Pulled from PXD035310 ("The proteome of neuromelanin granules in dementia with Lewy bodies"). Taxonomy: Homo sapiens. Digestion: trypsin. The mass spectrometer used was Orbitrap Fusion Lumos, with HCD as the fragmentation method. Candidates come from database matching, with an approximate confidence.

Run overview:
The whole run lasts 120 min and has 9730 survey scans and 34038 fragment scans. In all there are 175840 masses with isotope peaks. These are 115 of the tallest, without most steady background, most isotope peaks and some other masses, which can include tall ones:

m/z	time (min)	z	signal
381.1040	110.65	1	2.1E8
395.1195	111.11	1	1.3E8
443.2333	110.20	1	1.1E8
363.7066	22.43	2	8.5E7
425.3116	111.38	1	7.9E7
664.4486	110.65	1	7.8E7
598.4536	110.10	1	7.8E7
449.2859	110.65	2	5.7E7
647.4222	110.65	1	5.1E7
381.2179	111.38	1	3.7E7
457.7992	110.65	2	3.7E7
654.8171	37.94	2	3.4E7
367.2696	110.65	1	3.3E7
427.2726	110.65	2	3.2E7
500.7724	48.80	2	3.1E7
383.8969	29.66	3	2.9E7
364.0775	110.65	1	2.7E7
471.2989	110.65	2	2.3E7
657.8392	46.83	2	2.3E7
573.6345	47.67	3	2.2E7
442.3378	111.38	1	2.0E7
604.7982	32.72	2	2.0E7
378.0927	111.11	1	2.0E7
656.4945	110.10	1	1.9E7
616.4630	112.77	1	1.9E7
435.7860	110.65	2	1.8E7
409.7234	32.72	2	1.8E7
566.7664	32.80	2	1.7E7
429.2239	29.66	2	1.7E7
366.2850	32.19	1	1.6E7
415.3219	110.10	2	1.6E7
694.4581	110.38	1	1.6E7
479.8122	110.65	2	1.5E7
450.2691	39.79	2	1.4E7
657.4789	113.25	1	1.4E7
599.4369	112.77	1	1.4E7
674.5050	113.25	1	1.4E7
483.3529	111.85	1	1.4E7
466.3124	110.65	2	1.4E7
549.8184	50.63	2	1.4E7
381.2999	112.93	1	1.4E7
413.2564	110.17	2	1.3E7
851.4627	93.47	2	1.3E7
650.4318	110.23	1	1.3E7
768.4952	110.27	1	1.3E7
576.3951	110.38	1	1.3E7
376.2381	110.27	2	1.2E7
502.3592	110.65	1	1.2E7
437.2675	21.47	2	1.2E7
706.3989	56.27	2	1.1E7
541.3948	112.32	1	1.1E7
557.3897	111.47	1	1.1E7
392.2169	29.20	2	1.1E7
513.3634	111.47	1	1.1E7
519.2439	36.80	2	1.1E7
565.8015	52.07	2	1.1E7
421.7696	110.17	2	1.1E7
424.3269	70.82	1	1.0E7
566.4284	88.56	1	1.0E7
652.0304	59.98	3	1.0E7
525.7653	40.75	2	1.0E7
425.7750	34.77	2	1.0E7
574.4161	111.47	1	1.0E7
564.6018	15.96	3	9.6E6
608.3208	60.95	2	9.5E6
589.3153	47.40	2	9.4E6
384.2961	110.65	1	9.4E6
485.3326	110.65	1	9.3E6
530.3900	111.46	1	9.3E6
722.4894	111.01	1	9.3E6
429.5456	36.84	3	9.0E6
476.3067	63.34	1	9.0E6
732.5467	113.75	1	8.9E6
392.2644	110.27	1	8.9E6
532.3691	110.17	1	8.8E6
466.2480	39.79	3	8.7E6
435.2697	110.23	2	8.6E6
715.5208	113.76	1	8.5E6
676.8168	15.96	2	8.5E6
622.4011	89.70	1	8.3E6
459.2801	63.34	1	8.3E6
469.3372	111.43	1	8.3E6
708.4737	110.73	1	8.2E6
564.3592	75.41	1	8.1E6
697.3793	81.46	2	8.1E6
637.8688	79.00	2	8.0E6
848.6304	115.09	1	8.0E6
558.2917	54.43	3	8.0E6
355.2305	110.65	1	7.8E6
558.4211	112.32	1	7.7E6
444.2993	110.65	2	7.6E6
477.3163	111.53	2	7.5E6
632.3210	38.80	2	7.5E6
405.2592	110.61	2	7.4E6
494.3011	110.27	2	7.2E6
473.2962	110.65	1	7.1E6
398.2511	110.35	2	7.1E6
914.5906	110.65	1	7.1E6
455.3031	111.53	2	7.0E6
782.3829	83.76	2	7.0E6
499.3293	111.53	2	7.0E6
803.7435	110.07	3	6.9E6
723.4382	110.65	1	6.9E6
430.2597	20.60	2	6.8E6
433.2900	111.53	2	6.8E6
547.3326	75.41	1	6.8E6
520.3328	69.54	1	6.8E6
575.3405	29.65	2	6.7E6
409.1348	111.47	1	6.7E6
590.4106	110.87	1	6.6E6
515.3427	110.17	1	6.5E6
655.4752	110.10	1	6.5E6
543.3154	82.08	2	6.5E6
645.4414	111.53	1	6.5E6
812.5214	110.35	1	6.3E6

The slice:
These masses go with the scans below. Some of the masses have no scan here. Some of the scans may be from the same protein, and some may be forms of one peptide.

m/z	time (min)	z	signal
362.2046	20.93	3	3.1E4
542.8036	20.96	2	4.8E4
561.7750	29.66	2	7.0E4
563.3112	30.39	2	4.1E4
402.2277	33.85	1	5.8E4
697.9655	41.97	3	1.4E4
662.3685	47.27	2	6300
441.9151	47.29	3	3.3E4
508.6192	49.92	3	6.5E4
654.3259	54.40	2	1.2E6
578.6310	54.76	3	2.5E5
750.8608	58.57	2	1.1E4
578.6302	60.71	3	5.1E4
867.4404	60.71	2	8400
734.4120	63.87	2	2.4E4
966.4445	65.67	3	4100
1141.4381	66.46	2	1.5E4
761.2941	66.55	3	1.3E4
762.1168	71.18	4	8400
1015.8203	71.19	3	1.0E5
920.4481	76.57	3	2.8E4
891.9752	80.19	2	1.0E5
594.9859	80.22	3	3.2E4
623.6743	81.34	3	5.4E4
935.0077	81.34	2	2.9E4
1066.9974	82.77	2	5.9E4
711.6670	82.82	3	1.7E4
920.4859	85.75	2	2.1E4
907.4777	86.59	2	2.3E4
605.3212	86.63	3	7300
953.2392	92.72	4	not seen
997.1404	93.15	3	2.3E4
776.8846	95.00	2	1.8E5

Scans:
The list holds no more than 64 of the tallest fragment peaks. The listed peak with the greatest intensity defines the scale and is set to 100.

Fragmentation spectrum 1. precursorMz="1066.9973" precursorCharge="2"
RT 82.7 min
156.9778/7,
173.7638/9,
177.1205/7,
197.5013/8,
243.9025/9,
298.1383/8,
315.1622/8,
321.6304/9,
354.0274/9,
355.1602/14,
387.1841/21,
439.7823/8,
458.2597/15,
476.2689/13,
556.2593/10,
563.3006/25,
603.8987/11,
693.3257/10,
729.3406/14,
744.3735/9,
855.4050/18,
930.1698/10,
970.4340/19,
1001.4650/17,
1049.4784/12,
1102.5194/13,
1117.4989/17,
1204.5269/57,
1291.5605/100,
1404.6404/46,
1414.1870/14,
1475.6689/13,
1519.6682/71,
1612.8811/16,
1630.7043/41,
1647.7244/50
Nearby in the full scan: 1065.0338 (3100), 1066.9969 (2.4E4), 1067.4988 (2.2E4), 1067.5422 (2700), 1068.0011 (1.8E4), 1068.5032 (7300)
Sequences that fit:
#1 LGESVQDLSSFDEYSSELK 99%
Source protein: V-type proton ATPase subunit H (ATP6V1H, Q9UI12)
Peak labels: 315.16 [SVQ internal] | 387.18 [b(4)] | 458.26 [y(4)-H2O] | 476.27 [y(4)] | 563.30 [y(5)] | 729.34 [b(7)] | 855.41 [y(7)] | 970.43 [y(8)] | 1117.50 [y(9)] | 1204.53 [y(10)] | 1291.56 [y(11)] | 1404.64 [y(12)] | 1519.67 [y(13)] | 1630.70 [y(14)-NH3] | 1647.72 [y(14)]

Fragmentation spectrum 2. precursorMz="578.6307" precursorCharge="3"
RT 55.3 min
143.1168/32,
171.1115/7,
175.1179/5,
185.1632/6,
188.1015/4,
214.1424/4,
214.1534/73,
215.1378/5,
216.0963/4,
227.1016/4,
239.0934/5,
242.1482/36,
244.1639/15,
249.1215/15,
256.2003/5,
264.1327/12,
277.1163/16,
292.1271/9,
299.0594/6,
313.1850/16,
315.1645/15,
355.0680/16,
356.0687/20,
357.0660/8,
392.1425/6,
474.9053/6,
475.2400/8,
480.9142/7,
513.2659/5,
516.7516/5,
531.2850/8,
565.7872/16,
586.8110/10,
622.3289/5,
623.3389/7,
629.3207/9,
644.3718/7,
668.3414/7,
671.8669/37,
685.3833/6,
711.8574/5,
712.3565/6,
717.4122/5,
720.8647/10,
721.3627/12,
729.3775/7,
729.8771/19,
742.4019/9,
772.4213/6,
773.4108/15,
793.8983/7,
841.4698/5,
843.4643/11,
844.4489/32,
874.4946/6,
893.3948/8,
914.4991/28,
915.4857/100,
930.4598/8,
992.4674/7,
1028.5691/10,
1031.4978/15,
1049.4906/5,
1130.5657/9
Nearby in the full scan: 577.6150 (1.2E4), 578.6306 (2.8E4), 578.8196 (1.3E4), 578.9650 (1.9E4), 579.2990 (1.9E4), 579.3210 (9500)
Sequences that fit:
#1 FEDPKFEVIEK(cam)PQA 45%
#2 FEDPKFEVIE(cam)KPQA 30%
Source protein: ATP synthase peripheral stalk subunit F6, mitochondrial (ATP5PF, P18859), if the peptide is right
Peak labels, taking the likeliest candidate: 249.12 [a(2)] | 277.12 [b(2)] | 315.16 [y(3)] | 392.14 [b(3)] | 623.34 [y(10)++] | 629.32 [y(5)] | 671.87 [y(11)++] | 720.86 [y(12)-NH3++] | 721.36 [y(12)-NH3++ iso1] | 729.38 [y(12)++] | 742.40 [y(6)] | 793.90 [y(13)++] | 841.47 [y(7)] | 893.39 [b(7)] | 992.47 [b(8)]

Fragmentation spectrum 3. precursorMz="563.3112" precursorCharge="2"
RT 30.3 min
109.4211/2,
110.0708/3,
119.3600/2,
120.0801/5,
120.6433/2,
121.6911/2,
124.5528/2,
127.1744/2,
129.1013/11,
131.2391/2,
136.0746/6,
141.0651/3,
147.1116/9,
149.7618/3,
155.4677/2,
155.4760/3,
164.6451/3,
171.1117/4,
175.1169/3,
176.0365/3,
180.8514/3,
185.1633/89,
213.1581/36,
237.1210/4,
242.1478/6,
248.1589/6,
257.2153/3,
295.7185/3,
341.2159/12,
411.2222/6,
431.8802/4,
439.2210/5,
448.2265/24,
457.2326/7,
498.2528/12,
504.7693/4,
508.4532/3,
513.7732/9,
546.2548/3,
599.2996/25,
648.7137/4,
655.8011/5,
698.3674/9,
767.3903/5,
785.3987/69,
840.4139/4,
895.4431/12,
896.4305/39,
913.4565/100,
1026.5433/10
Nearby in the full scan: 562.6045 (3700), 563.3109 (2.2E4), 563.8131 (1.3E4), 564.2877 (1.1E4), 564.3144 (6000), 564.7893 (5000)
Sequences that fit:
#1 VIQSVTSYTK 99%
Source protein: Auxilin (DNAJC6, O75061)
Peak labels: 129.10 [y(1)-H2O] | 136.07 [imm Y] | 147.11 [y(1)] | 185.16 [a(2)] | 213.16 [b(2)] | 242.15 [IQ internal] | 248.16 [y(2)] | 341.22 [b(3)] | 411.22 [y(3)] | 448.23 [y(8)-H2O++] | 457.23 [y(8)++] | 498.25 [y(4)] | 504.77 [y(9)-H2O++] | 513.77 [y(9)++] | 599.30 [y(5)] | 698.37 [y(6)] | 767.39 [y(7)-H2O] | 785.40 [y(7)] | 895.44 [y(8)-H2O] | 896.43 [y(8)-NH3] | 913.46 [y(8)] | 1026.54 [y(9)]

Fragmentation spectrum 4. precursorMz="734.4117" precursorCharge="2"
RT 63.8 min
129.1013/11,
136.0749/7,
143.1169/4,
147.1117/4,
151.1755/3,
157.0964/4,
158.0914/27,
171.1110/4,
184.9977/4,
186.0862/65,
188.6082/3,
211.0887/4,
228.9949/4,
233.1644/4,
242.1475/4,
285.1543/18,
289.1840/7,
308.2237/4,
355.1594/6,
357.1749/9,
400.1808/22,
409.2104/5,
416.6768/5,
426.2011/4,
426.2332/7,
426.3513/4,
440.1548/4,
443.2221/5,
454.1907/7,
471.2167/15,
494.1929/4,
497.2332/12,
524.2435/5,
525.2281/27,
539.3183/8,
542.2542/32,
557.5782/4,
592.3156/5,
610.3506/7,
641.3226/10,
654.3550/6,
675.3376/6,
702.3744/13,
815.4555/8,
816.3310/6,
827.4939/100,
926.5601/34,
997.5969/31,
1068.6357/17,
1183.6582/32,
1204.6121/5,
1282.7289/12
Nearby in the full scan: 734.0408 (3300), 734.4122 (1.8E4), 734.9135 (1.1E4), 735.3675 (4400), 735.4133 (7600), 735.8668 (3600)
Sequences that fit:
#1 (cam)-GAVDAAVPTNIIAAK 60%
Source protein: V-type proton ATPase subunit H (ATP6V1H, Q9UI12), if the peptide is right
Peak labels: 129.10 [y(1)-H2O] | 143.12 [AV-CO internal] | 147.11 [y(1)] | 158.09 [a(2)] | 171.11 [AV internal] | 186.09 [b(2)] | 242.15 [AAV internal] | 285.15 [b(3)] | 289.18 [y(3)] | 357.17 [AVDA internal] | 400.18 [b(4)] | 426.23 [PTNI internal] | 443.22 [a(5)] | 471.22 [b(5)] | 524.24 [b(6)-H2O] | 539.32 [PTNII internal] | 542.25 [b(6)] | 610.35 [PTNIIA internal] | 641.32 [b(7)] | 827.49 [y(8)] | 926.56 [y(9)] | 997.60 [y(10)] | 1068.64 [y(11)] | 1183.66 [y(12)] | 1282.73 [y(13)]

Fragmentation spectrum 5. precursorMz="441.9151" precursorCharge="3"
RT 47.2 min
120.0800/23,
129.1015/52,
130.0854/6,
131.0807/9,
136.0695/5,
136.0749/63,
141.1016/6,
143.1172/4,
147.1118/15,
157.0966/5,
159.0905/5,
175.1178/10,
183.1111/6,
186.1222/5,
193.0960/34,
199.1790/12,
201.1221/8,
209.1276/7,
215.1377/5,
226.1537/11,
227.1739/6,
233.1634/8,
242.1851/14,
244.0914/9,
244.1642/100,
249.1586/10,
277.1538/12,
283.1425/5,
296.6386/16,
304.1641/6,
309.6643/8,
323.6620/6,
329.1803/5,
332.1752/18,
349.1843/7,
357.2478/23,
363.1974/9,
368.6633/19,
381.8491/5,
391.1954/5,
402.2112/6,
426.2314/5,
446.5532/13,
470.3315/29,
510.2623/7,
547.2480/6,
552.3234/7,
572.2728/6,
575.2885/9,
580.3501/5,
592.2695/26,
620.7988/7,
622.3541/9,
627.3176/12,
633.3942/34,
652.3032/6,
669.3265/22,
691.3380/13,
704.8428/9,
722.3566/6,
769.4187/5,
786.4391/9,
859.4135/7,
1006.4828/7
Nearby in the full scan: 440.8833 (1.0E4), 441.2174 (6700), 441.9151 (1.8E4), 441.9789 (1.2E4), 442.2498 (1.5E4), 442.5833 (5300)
Sequences that fit:
#1 (cam)-YKQDVYLLPK 85%
Source protein: S-adenosylhomocysteine hydrolase-like protein 1 (AHCYL1, O43865) (or a close relative)
Peak labels: 129.10 [y(1)-H2O] | 130.09 [y(1)-NH3] | 136.07 [imm Y] | 147.11 [y(1)] | 193.10 [a(1)] | 199.18 [LL-CO internal] | 226.15 [y(2)-H2O] | 227.17 [LL internal] | 244.09 [QD internal] | 244.16 [y(2)] | 249.16 [YL-CO internal] | 277.15 [YL internal] | 296.64 [b(4)++] | 349.18 [b(2)] | 357.25 [y(3)] | 470.33 [y(4)] | 552.32 [y(9)++] | 592.27 [b(4)] | 633.39 [y(5)] | 691.34 [b(5)]

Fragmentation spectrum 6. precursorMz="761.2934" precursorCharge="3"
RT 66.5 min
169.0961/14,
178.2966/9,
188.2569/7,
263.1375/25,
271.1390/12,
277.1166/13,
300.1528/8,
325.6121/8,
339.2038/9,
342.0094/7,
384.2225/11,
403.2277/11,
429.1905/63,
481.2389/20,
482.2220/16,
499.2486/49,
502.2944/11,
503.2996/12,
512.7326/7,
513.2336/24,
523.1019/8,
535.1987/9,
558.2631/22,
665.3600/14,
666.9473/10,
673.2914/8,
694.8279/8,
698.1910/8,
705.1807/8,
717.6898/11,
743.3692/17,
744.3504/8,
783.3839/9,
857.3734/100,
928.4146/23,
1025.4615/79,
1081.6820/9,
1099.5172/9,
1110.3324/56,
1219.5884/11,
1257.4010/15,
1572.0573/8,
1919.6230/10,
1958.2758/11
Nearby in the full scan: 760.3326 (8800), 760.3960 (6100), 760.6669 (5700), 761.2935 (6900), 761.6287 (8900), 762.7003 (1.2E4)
Sequences that fit:
#1 FEEEDDDDDFPAPSDGYYR 90%
Source protein: Synaptic vesicle glycoprotein 2A (SV2A, Q7L0J3)
Peak labels: 169.10 [PA internal] | 277.12 [b(2)] | 429.19 [y(7)++] | 513.23 [y(9)++] | 535.20 [b(4)] | 558.26 [y(4)] | 673.29 [y(5)] | 857.37 [y(7)] | 928.41 [y(8)] | 1025.46 [y(9)] | 1110.33 [b(9)] | 1257.40 [b(10)]

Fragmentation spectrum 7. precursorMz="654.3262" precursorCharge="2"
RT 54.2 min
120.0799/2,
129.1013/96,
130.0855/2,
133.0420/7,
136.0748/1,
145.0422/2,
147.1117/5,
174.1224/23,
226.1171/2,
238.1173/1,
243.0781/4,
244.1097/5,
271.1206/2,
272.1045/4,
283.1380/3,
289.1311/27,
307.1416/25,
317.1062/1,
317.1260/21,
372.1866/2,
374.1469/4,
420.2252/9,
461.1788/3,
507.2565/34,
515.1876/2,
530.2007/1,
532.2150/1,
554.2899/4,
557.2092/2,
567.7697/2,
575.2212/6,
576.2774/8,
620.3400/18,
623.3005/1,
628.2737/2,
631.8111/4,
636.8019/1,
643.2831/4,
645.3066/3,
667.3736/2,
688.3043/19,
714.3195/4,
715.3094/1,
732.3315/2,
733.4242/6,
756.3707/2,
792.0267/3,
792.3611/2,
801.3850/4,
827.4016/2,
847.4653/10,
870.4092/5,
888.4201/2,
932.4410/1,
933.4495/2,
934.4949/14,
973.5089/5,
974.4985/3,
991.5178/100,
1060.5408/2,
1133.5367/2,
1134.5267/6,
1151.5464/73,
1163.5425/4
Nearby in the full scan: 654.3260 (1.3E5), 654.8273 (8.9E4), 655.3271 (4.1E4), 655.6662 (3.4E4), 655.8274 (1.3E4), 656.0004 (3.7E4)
Sequences that fit:
#1 (cam)-VC(cam)GSNLLSIC(cam)K 70%
Source protein: Myelin proteolipid protein (PLP1, P60201), if the peptide is right
Peak labels: 129.10 [a(1)] | 130.09 [y(1)-NH3] | 133.04 [imm C(cam)] | 147.11 [y(1)] | 289.13 [a(2)] | 307.14 [y(2)] | 317.13 [b(2)] | 372.19 [GSNL internal] | 374.15 [b(3)] | 420.23 [y(3)] | 461.18 [b(4)] | 507.26 [y(4)] | 557.21 [b(5)-H2O] | 567.77 [y(10)-NH3++] | 575.22 [b(5)] | 576.28 [y(10)++] | 620.34 [y(5)] | 688.30 [b(6)] | 733.42 [y(6)] | 801.39 [b(7)] | 847.47 [y(7)] | 870.41 [b(8)-H2O] | 888.42 [b(8)] | 934.49 [y(8)] | 973.51 [y(9)-H2O] | 974.50 [y(9)-NH3] | 991.52 [y(9)] | 1133.54 [y(10)-H2O] | 1134.53 [y(10)-NH3] | 1151.55 [y(10)]

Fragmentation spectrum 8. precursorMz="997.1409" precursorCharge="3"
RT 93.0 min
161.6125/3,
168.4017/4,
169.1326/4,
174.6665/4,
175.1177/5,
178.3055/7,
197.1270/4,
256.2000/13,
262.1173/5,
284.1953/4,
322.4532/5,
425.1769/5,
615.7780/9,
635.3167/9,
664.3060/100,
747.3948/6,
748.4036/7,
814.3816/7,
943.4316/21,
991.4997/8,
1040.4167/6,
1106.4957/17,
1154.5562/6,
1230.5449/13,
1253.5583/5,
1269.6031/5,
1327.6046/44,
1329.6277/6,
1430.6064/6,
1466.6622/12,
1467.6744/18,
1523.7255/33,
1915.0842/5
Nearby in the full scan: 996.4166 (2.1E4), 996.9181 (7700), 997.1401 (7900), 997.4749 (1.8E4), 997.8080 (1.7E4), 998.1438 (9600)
Sequences that fit:
#1 (cam)-LLSQEEGEYFNVPVPPEGSEANEELR 40%
Source protein: Protein kinase C beta type (PRKCB, P05771), if the peptide is right
Peak labels: 169.13 [VP-CO internal] | 175.12 [y(1)] | 197.13 [VP internal] | 256.20 [a(2)] | 262.12 [FN internal] | 284.20 [b(2)] | 425.18 [YFN internal] | 615.78 [y(11)++] | 664.31 [y(12)++] | 814.38 [b(7)] | 943.43 [b(8)] | 1106.50 [b(9)] | 1230.54 [y(11)] | 1253.56 [b(10)] | 1327.60 [y(12)] | 1466.66 [b(12)] | 1467.67 [b(12) iso1] | 1523.73 [y(14)]

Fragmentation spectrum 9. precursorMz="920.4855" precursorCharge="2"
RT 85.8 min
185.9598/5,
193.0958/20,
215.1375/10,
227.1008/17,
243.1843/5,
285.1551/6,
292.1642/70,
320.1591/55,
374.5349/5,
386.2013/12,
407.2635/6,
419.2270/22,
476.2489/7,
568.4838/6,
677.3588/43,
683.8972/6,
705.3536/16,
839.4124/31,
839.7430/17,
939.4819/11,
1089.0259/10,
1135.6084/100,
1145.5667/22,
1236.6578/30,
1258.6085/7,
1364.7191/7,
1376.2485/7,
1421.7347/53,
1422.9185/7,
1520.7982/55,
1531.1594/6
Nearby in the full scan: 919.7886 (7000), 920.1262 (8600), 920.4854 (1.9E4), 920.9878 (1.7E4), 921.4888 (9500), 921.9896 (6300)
Sequences that fit:
#1 (cam)-YVVGQTPVYVPYEIR 70%
Source protein: Neurofascin (NFASC, O94856), if the peptide is right
Peak labels: 193.10 [a(1)] | 285.16 [VGQ internal] | 292.16 [a(2)] | 320.16 [b(2)] | 386.20 [VGQT internal] | 419.23 [b(3)] | 476.25 [b(4)] | 677.36 [y(5)] | 705.35 [b(6)] | 939.48 [y(7)] | 1135.61 [y(9)] | 1236.66 [y(10)] | 1364.72 [y(11)] | 1421.73 [y(12)] | 1520.80 [y(13)]

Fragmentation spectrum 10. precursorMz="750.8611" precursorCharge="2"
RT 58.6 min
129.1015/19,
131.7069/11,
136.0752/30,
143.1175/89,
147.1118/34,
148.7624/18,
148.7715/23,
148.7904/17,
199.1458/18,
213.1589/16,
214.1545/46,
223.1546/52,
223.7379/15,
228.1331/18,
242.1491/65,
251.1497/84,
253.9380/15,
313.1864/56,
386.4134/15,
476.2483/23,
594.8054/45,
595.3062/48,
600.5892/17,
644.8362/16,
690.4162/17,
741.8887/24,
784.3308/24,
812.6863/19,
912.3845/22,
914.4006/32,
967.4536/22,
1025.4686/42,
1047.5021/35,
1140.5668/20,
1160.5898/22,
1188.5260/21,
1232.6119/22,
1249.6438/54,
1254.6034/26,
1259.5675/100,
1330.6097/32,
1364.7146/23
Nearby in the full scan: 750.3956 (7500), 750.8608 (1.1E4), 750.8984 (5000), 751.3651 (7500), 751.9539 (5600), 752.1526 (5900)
Sequences that fit:
#1 (cam)-IAAYLQSDQFC(cam)K 80%
Source protein: Glutathione S-transferase Mu 3 (GSTM3, P21266), if the peptide is right
Peak labels: 129.10 [y(1)-H2O] | 136.08 [imm Y] | 143.12 [a(1)] | 147.11 [y(1)] | 214.15 [a(2)] | 242.15 [b(2)] | 313.19 [b(3)] | 476.25 [b(4)] | 784.33 [y(6)] | 912.38 [y(7)] | 1025.47 [y(8)] | 1047.50 [b(9)] | 1188.53 [y(9)] | 1259.57 [y(10)] | 1330.61 [y(11)]

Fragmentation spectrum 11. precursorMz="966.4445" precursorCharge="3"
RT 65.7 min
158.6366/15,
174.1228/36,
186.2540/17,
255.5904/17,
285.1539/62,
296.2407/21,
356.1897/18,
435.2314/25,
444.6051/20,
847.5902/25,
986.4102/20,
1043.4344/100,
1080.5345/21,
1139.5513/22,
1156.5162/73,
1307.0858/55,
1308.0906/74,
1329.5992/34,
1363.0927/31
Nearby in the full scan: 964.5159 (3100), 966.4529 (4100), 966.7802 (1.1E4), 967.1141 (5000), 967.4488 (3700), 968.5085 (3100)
Sequences that fit:
#1 (cam)-VQAENDFGKGPEPESVIGYSGEDYPR 30%
Source protein: Neurofascin (NFASC, O94856), if the peptide is right
Peak labels: 285.15 [b(2)] | 356.19 [b(3)] | 435.23 [y(3)] | 986.41 [y(8)] | 1043.43 [y(9)] | 1156.52 [y(10)] | 1307.09 [y(24)++] | 1329.60 [b(12)]

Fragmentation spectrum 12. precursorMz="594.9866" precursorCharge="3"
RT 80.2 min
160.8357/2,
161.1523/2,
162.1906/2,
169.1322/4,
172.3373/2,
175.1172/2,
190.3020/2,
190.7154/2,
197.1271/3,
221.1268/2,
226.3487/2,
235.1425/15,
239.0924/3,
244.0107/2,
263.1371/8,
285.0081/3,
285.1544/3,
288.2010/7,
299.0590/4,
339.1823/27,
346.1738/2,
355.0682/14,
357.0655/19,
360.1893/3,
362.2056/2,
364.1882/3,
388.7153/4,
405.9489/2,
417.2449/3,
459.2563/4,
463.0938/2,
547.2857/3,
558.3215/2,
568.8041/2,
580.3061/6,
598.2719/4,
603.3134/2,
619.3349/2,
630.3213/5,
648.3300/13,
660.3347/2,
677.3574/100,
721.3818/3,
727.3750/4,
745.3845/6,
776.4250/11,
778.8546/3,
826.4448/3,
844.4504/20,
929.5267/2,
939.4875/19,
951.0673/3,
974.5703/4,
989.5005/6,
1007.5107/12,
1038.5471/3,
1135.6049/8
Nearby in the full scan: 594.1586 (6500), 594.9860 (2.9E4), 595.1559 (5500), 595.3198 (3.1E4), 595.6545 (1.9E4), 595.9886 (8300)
Sequences that fit:
#1 YVVGQTPVYVPYEIR 99%
Source protein: Neurofascin (NFASC, O94856)
Peak labels: 169.13 [PV-CO internal] | 175.12 [y(1)] | 197.13 [PV internal] | 235.14 [a(2)] | 263.14 [b(2)] | 285.15 [VGQ internal] | 288.20 [y(2)] | 339.18 [y(5)++] | 360.19 [PVY internal] | 362.21 [b(3)] | 388.72 [y(6)++] | 417.24 [y(3)] | 459.26 [PVYV internal] | 547.29 [b(5)] | 580.31 [y(4)] | 630.32 [b(6)-H2O] | 648.33 [b(6)] | 660.33 [y(5)-NH3] | 677.36 [y(5)] | 727.38 [b(7)-H2O] | 745.38 [b(7)] | 776.43 [y(6)] | 826.44 [b(8)-H2O] | 844.45 [b(8)] | 939.49 [y(7)] | 989.50 [b(9)-H2O] | 1007.51 [b(9)] | 1038.55 [y(8)] | 1135.60 [y(9)]

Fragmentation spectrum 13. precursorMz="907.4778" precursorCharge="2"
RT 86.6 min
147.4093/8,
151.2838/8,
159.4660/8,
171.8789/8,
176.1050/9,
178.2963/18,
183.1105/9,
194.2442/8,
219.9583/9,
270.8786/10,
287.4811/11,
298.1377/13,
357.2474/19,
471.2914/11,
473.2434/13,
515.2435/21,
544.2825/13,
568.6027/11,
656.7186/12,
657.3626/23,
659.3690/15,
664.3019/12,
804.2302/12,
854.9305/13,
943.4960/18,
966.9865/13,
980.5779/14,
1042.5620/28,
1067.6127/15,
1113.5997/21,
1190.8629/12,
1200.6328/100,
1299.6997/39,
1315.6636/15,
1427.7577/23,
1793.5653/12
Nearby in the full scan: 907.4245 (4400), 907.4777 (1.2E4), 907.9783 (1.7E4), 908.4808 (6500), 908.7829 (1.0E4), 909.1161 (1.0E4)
Sequences that fit:
#1 DLSAGAVSAVQC(cam)IANPIK 90%
Source protein: Isoaspartyl peptidase/L-asparaginase (ASRGL1, Q7L266)
Peak labels: 298.14 [b(3)-H2O] | 357.25 [y(3)] | 471.29 [y(4)] | 515.24 [b(6)] | 943.50 [y(8)] | 1042.56 [y(9)] | 1113.60 [y(10)] | 1200.63 [y(11)] | 1299.70 [y(12)] | 1427.76 [y(14)]

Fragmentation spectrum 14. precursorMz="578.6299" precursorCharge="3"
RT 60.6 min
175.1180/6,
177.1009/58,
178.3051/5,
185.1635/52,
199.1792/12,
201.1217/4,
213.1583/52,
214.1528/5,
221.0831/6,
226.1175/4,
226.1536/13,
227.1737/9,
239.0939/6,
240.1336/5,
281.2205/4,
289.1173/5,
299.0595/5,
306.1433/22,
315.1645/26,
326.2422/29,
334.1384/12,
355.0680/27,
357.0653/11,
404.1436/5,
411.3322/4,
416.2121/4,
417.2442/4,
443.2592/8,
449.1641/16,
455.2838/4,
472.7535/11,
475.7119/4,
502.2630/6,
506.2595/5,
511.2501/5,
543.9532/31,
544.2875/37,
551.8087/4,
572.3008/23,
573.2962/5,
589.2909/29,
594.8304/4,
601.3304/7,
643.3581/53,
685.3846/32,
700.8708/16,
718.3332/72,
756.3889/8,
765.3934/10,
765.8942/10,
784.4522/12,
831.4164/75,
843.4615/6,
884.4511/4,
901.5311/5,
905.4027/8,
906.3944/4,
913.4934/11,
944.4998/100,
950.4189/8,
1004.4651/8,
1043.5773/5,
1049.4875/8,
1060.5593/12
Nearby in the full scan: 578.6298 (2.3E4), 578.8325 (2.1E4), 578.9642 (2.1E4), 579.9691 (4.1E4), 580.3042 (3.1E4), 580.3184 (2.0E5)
Sequences that fit:
#1 (cam)-FEDPKFEVIEKPQA 85%
Source protein: ATP synthase peripheral stalk subunit F6, mitochondrial (ATP5PF, P18859)
Peak labels: 177.10 [a(1)] | 306.14 [a(2)] | 315.16 [y(3)] | 334.14 [b(2)] | 443.26 [y(4)] | 449.16 [b(3)] | 475.71 [b(7)++] | 502.26 [PKFE internal] | 572.30 [y(5)] | 594.83 [y(10)++] | 601.33 [PKFEV internal] | 643.36 [y(11)++] | 685.38 [y(6)] | 700.87 [y(12)++] | 756.39 [y(13)-H2O++] | 765.39 [y(13)++] | 765.89 [y(13)++ iso1] | 784.45 [y(7)] | 913.49 [y(8)] | 950.42 [b(7)] | 1049.49 [b(8)] | 1060.56 [y(9)]

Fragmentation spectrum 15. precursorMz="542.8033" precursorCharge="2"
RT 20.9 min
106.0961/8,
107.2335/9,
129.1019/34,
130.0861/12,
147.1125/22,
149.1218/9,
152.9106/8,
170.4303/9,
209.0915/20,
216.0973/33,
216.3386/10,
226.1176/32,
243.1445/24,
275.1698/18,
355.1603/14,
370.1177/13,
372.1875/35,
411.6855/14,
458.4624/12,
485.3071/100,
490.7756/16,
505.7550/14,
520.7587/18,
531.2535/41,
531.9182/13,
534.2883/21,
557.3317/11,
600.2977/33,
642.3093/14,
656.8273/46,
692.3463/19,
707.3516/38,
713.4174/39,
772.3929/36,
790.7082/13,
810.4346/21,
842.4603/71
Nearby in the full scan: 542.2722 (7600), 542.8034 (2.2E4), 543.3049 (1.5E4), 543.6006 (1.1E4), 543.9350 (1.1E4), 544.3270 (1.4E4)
Sequences that fit:
#1 NKELDPIQK 99%
Source protein: ATP synthase peripheral stalk subunit F6, mitochondrial (ATP5PF, P18859)
Peak labels: 129.10 [y(1)-H2O] | 130.09 [y(1)-NH3] | 147.11 [y(1)] | 226.12 [b(2)-NH3] | 243.14 [b(2)] | 275.17 [y(2)] | 355.16 [b(3)-NH3] | 372.19 [b(3)] | 485.31 [y(4)] | 534.29 [prec-NH3++] | 600.30 [b(5)] | 713.42 [y(6)] | 810.43 [b(7)] | 842.46 [y(7)]

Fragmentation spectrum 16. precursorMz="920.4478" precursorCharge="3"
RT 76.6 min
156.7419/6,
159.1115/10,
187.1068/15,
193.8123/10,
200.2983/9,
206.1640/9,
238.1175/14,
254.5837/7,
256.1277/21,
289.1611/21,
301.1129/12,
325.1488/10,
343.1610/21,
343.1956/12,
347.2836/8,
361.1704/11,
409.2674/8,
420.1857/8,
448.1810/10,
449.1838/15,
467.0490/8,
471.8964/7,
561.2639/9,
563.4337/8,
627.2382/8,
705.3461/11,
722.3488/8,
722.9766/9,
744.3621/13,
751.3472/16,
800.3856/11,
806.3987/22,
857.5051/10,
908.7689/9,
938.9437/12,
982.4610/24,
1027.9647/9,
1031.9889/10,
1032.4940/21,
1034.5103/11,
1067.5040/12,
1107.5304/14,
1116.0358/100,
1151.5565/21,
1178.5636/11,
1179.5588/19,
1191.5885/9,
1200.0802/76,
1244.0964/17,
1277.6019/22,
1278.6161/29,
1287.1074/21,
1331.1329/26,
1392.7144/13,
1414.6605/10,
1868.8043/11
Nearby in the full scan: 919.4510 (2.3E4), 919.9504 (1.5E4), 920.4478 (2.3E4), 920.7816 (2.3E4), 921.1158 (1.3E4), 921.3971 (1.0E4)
Sequences that fit:
#1 VSSSPAPAVSWLYHNEEVTTISDNR 99%
Source protein: Neural cell adhesion molecule 2 (NCAM2, O15394)
Peak labels: 159.11 [a(2)] | 187.11 [b(2)] | 256.13 [b(3)-H2O] | 289.16 [y(2)] | 343.16 [b(4)-H2O] | 361.17 [b(4)] | 705.35 [y(6)] | 806.40 [y(7)] | 938.94 [y(15)++] | 982.46 [y(16)++] | 1031.99 [y(17)++] | 1032.49 [y(17)++ iso1] | 1034.51 [y(9)] | 1067.50 [y(18)++] | 1107.53 [y(19)-NH3++] | 1116.04 [y(19)++] | 1151.56 [y(20)++] | 1178.56 [b(22)++] | 1200.08 [y(21)++] | 1277.60 [y(11)] | 1278.62 [y(23)-NH3++] | 1287.11 [y(23)++] | 1414.66 [y(12)]

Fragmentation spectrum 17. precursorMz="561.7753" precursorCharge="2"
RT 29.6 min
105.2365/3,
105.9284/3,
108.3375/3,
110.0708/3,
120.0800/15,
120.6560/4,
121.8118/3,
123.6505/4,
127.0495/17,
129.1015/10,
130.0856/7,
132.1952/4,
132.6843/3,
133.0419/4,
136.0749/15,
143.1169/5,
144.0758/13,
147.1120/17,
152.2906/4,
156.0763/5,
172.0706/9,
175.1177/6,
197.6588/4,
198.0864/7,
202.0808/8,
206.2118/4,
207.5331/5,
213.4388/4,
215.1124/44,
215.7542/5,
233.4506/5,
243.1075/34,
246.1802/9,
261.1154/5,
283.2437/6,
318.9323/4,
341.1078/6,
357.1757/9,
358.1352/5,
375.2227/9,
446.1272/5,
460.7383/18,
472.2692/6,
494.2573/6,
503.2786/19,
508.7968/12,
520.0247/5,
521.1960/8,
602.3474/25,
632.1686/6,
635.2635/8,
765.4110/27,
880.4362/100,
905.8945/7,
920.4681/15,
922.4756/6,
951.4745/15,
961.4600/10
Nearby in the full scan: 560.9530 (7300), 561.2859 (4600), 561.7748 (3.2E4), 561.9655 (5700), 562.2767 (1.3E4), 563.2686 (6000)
Sequences that fit:
#1 (cam)-NADYVQEVK 85%
Source protein: Synaptic vesicle membrane protein VAT-1 homolog-like (VAT1L, Q9HCJ6)
Peak labels: 129.10 [y(1)-H2O] | 130.09 [y(1)-NH3] | 136.07 [imm Y] | 144.08 [a(1)] | 147.11 [y(1)] | 172.07 [b(1)] | 215.11 [a(2)] | 243.11 [b(2)] | 246.18 [y(2)] | 341.11 [b(3)-NH3] | 357.18 [VQE internal] | 358.14 [b(3)] | 375.22 [y(3)] | 503.28 [y(4)] | 521.20 [b(4)] | 602.35 [y(5)] | 765.41 [y(6)] | 880.44 [y(7)] | 951.47 [y(8)]

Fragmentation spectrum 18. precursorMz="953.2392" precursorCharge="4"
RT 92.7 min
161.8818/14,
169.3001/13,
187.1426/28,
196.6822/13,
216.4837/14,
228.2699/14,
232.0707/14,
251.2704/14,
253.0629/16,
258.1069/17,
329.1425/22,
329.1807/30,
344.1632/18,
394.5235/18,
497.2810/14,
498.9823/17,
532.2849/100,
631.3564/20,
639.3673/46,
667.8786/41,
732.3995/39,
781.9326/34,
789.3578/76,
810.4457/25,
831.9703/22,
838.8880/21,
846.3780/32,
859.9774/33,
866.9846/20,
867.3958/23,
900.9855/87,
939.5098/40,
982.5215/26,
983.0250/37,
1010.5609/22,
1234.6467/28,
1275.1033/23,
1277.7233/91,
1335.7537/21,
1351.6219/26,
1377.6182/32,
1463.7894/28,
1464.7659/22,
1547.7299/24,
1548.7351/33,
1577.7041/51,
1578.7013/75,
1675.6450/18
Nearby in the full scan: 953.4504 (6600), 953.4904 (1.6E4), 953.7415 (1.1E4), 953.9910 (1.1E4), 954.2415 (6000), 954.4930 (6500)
Sequences that fit: no confident match

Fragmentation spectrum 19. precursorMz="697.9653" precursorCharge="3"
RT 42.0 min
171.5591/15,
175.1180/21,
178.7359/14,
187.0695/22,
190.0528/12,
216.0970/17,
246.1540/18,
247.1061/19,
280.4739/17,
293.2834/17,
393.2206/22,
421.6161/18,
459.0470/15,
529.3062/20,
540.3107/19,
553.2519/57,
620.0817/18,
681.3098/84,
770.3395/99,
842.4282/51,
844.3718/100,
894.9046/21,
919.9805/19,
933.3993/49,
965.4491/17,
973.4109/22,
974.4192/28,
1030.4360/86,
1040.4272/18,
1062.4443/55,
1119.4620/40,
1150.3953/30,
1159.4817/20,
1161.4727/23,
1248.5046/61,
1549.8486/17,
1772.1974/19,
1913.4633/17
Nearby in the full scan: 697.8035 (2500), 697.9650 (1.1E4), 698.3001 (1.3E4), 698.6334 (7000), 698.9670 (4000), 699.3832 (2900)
Sequences that fit:
#1 (cam)-SGGRPEEYEGEYQC(cam)FAR 45%
#2 SGGRPEE(cam)YEGEYQC(cam)FAR 10%
#3 SGGRPE(cam)EYEGEYQC(cam)FAR 5%
Source protein: Neurofascin (NFASC, O94856), if the peptide is right
Peak labels, taking the likeliest candidate: 175.12 [y(1)] | 187.07 [EG internal] | 246.15 [y(2)] | 393.22 [y(3)] | 553.25 [y(4)] | 681.31 [y(5)] | 770.34 [b(7)] | 844.37 [y(6)] | 933.40 [b(8)] | 973.41 [y(7)] | 974.42 [y(16)++] | 1030.44 [y(8)] | 1062.44 [b(9)] | 1119.46 [b(10)] | 1159.48 [y(9)] | 1248.50 [b(11)]

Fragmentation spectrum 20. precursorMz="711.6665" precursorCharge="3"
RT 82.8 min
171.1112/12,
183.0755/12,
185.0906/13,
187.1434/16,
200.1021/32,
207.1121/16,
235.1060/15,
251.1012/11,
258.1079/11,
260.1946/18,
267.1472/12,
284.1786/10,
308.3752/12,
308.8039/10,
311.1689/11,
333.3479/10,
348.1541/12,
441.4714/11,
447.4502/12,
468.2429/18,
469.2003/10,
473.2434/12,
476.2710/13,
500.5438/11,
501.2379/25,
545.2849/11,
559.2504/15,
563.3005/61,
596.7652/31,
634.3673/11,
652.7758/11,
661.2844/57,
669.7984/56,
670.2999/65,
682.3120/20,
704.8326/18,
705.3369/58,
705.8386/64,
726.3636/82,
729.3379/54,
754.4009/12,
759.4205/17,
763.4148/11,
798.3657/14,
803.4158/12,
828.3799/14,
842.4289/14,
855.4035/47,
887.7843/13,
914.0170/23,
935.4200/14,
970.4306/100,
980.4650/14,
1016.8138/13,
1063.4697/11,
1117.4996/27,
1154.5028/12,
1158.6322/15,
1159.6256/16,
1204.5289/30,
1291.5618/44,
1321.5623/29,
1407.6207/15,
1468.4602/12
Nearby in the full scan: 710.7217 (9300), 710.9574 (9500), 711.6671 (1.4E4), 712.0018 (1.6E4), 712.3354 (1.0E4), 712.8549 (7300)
Same neutral mass as scan 1, in a different charge state and at about the same time. The peaks in common include scan 1's b(7), y(4), y(5), y(7), y(8), y(9), y(10) and y(11).
Sequences that fit:
#1 LGESVQDLSSFDEYSSELK 99%
Source protein: V-type proton ATPase subunit H (ATP6V1H, Q9UI12)
Peak labels: 171.11 [b(2)] | 260.19 [y(2)] | 468.24 [b(5)-H2O] | 476.27 [y(4)] | 545.28 [y(5)-H2O] | 559.25 [y(9)++] | 563.30 [y(5)] | 726.36 [y(6)] | 729.34 [b(7)] | 842.43 [b(8)] | 855.40 [y(7)] | 970.43 [y(8)] | 1117.50 [y(9)] | 1204.53 [y(10)] | 1291.56 [y(11)] | 1407.62 [b(13)]

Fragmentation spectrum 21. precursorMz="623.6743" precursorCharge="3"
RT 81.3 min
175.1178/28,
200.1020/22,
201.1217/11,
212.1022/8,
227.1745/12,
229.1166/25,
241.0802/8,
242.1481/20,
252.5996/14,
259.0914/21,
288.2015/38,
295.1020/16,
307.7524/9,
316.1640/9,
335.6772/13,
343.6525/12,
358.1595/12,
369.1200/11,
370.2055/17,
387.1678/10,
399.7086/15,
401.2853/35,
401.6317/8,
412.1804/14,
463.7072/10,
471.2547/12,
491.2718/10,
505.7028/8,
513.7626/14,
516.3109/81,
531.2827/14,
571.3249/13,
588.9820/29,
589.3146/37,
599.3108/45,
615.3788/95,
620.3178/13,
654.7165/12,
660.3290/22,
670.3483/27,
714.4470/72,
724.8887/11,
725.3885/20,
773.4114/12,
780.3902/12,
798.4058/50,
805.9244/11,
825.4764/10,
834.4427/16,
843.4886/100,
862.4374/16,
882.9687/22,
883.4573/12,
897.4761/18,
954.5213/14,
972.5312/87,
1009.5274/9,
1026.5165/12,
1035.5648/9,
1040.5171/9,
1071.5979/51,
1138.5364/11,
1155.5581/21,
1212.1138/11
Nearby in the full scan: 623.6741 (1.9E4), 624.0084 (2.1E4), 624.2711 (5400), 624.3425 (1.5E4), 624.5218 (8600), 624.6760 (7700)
Sequences that fit:
#1 LQQTQAQVEEVVDIIR 99%
Source protein: Vesicle-associated membrane protein 1 (VAMP1, P23763)
Peak labels: 175.12 [y(1)] | 200.10 [QA internal] | 201.12 [VE-CO internal] | 227.17 [II internal] | 229.12 [VE internal] | 241.08 [EE-H2O internal] | 242.15 [b(2)] | 259.09 [EE internal] | 288.20 [y(2)] | 358.16 [VEE internal] | 370.21 [b(3)] | 401.29 [y(3)] | 471.25 [b(4)] | 516.31 [y(4)] | 599.31 [b(5)] | 615.38 [y(5)] | 670.35 [b(6)] | 714.45 [y(6)] | 780.39 [b(7)-H2O] | 798.41 [b(7)] | 805.92 [y(14)-NH3++] | 825.48 [y(7)-H2O] | 843.49 [y(7)] | 897.48 [b(8)] | 954.52 [y(8)-H2O] | 972.53 [y(8)] | 1026.52 [b(9)] | 1071.60 [y(9)] | 1138.54 [b(10)-NH3] | 1155.56 [b(10)]

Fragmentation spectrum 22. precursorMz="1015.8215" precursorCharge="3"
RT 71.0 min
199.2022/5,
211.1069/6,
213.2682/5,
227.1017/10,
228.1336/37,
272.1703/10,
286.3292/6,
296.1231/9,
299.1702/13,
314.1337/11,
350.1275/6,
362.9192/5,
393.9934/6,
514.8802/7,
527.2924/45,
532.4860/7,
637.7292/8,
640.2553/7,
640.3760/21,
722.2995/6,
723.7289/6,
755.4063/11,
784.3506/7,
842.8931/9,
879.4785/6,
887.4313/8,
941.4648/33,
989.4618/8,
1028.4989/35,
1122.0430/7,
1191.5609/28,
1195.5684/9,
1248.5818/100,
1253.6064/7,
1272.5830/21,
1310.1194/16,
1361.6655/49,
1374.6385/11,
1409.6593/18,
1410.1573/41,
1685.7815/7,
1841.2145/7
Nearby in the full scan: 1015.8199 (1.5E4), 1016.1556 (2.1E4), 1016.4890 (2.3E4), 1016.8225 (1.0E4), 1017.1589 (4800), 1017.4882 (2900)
Sequences that fit:
#1 VQAENDFGKGPEPESVIGYSGEDLPSAPR 90%
Source protein: a variant or close relative of Neurofascin (NFASC, O94856)
Peak labels: 211.11 [b(2)-NH3] | 227.10 [PE internal] | 228.13 [b(2)] | 272.17 [y(2)] | 296.12 [PES-H2O internal] | 299.17 [b(3)] | 314.13 [PES internal] | 527.29 [y(5)] | 640.26 [b(6)-NH3] | 640.38 [y(6)] | 755.41 [y(7)] | 784.35 [b(15)-H2O++] | 842.89 [b(16)++] | 887.43 [y(17)++] | 941.46 [y(9)] | 989.46 [b(9)] | 1028.50 [y(10)] | 1191.56 [y(11)] | 1248.58 [y(12)] | 1272.58 [b(12)] | 1361.67 [y(13)] | 1409.66 [y(27)++] | 1410.16 [y(27)++ iso1]

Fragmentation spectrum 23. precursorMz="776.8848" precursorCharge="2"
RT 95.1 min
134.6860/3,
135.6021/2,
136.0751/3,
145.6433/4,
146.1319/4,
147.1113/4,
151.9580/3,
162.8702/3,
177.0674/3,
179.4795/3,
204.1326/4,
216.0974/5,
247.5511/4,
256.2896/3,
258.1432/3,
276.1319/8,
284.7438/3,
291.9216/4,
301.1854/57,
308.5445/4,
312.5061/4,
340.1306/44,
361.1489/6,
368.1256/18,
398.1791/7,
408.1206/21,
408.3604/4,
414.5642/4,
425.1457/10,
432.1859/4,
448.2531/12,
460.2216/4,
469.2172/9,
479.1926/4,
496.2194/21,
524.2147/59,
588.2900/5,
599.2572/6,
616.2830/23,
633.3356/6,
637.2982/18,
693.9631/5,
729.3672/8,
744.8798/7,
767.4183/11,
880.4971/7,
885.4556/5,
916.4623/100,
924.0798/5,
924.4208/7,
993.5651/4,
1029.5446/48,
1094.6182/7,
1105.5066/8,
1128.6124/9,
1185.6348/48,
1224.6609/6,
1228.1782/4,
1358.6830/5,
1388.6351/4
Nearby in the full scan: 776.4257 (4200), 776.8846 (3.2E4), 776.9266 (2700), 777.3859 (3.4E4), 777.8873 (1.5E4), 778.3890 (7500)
Sequences that fit:
#1 (cam)-M(ox)YGVLPWNAFPGK 50%
Source protein: Myelin proteolipid protein (PLP1, P60201), if the peptide is right
Peak labels: 136.08 [imm Y] | 147.11 [y(1)] | 177.07 [a(1)] | 204.13 [y(2)] | 301.19 [y(3)] | 340.13 [a(2)] | 361.15 [b(3)-CH4SO] | 368.13 [b(2)] | 398.18 [PWN internal] | 425.15 [b(3)] | 448.25 [y(4)] | 469.22 [PWNA internal] | 496.22 [a(4)] | 524.21 [b(4)] | 616.28 [PWNAF internal] | 633.34 [y(6)] | 637.30 [b(5)] | 744.88 [prec-CH4SO++] | 916.46 [y(8)] | 1029.54 [y(9)] | 1105.51 [b(9)] | 1128.61 [y(10)] | 1185.63 [y(11)] | 1388.64 [b(12)-H2O]

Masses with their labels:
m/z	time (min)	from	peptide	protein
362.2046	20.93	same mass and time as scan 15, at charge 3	NKELDPIQK	ATP5PF
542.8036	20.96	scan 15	NKELDPIQK	ATP5PF
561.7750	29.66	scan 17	(cam)-NADYVQEVK	VAT1L
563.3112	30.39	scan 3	VIQSVTSYTK	DNAJC6
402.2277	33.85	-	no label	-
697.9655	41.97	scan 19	(cam)-SGGRPEEYEGEYQC(cam)FAR (only a guess)	NFASC, if the peptide is right
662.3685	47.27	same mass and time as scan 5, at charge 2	(cam)-YKQDVYLLPK	AHCYL1 (or a close relative)
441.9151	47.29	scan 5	(cam)-YKQDVYLLPK	AHCYL1 (or a close relative)
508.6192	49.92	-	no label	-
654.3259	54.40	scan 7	(cam)-VC(cam)GSNLLSIC(cam)K (uncertain)	PLP1, if the peptide is right
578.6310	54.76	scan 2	FEDPKFEVIEK(cam)PQA (only a guess)	ATP5PF, if the peptide is right
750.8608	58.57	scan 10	(cam)-IAAYLQSDQFC(cam)K (uncertain)	GSTM3, if the peptide is right
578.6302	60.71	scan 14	(cam)-FEDPKFEVIEKPQA	ATP5PF
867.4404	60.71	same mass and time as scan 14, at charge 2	(cam)-FEDPKFEVIEKPQA	ATP5PF
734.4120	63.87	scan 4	(cam)-GAVDAAVPTNIIAAK (uncertain)	ATP6V1H, if the peptide is right
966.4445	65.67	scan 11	(cam)-VQAENDFGKGPEPESVIGYSGEDYPR (only a guess)	NFASC, if the peptide is right
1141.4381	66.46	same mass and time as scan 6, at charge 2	FEEEDDDDDFPAPSDGYYR	SV2A
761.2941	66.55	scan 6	FEEEDDDDDFPAPSDGYYR	SV2A
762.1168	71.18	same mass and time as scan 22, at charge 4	VQAENDFGKGPEPESVIGYSGEDLPSAPR	a variant or close relative of NFASC
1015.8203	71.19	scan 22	VQAENDFGKGPEPESVIGYSGEDLPSAPR	a variant or close relative of NFASC
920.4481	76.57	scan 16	VSSSPAPAVSWLYHNEEVTTISDNR	NCAM2
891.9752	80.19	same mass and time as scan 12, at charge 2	YVVGQTPVYVPYEIR	NFASC
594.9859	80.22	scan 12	YVVGQTPVYVPYEIR	NFASC
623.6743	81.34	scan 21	LQQTQAQVEEVVDIIR	VAMP1
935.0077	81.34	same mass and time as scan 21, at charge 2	LQQTQAQVEEVVDIIR	VAMP1
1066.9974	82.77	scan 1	LGESVQDLSSFDEYSSELK	ATP6V1H
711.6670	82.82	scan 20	LGESVQDLSSFDEYSSELK	ATP6V1H
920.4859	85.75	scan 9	(cam)-YVVGQTPVYVPYEIR (uncertain)	NFASC, if the peptide is right
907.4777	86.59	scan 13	DLSAGAVSAVQC(cam)IANPIK	ASRGL1
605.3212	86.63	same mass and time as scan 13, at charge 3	DLSAGAVSAVQC(cam)IANPIK	ASRGL1
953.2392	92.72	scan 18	no label	-
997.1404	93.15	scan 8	(cam)-LLSQEEGEYFNVPVPPEGSEANEELR (only a guess)	PRKCB, if the peptide is right
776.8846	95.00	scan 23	(cam)-M(ox)YGVLPWNAFPGK (uncertain)	PLP1, if the peptide is right

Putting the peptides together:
- Scans 12 and 22: 2 peptides of Neurofascin (NFASC, O94856) or of its close relatives. Scans 9, 11 and 19 may belong here too.
- Scans 14 and 15: 2 peptides of ATP synthase peripheral stalk subunit F6, mitochondrial (ATP5PF, P18859). These scans cover residues 33-41 and 95-108 of its 108 residues. Scan 2 may belong here too.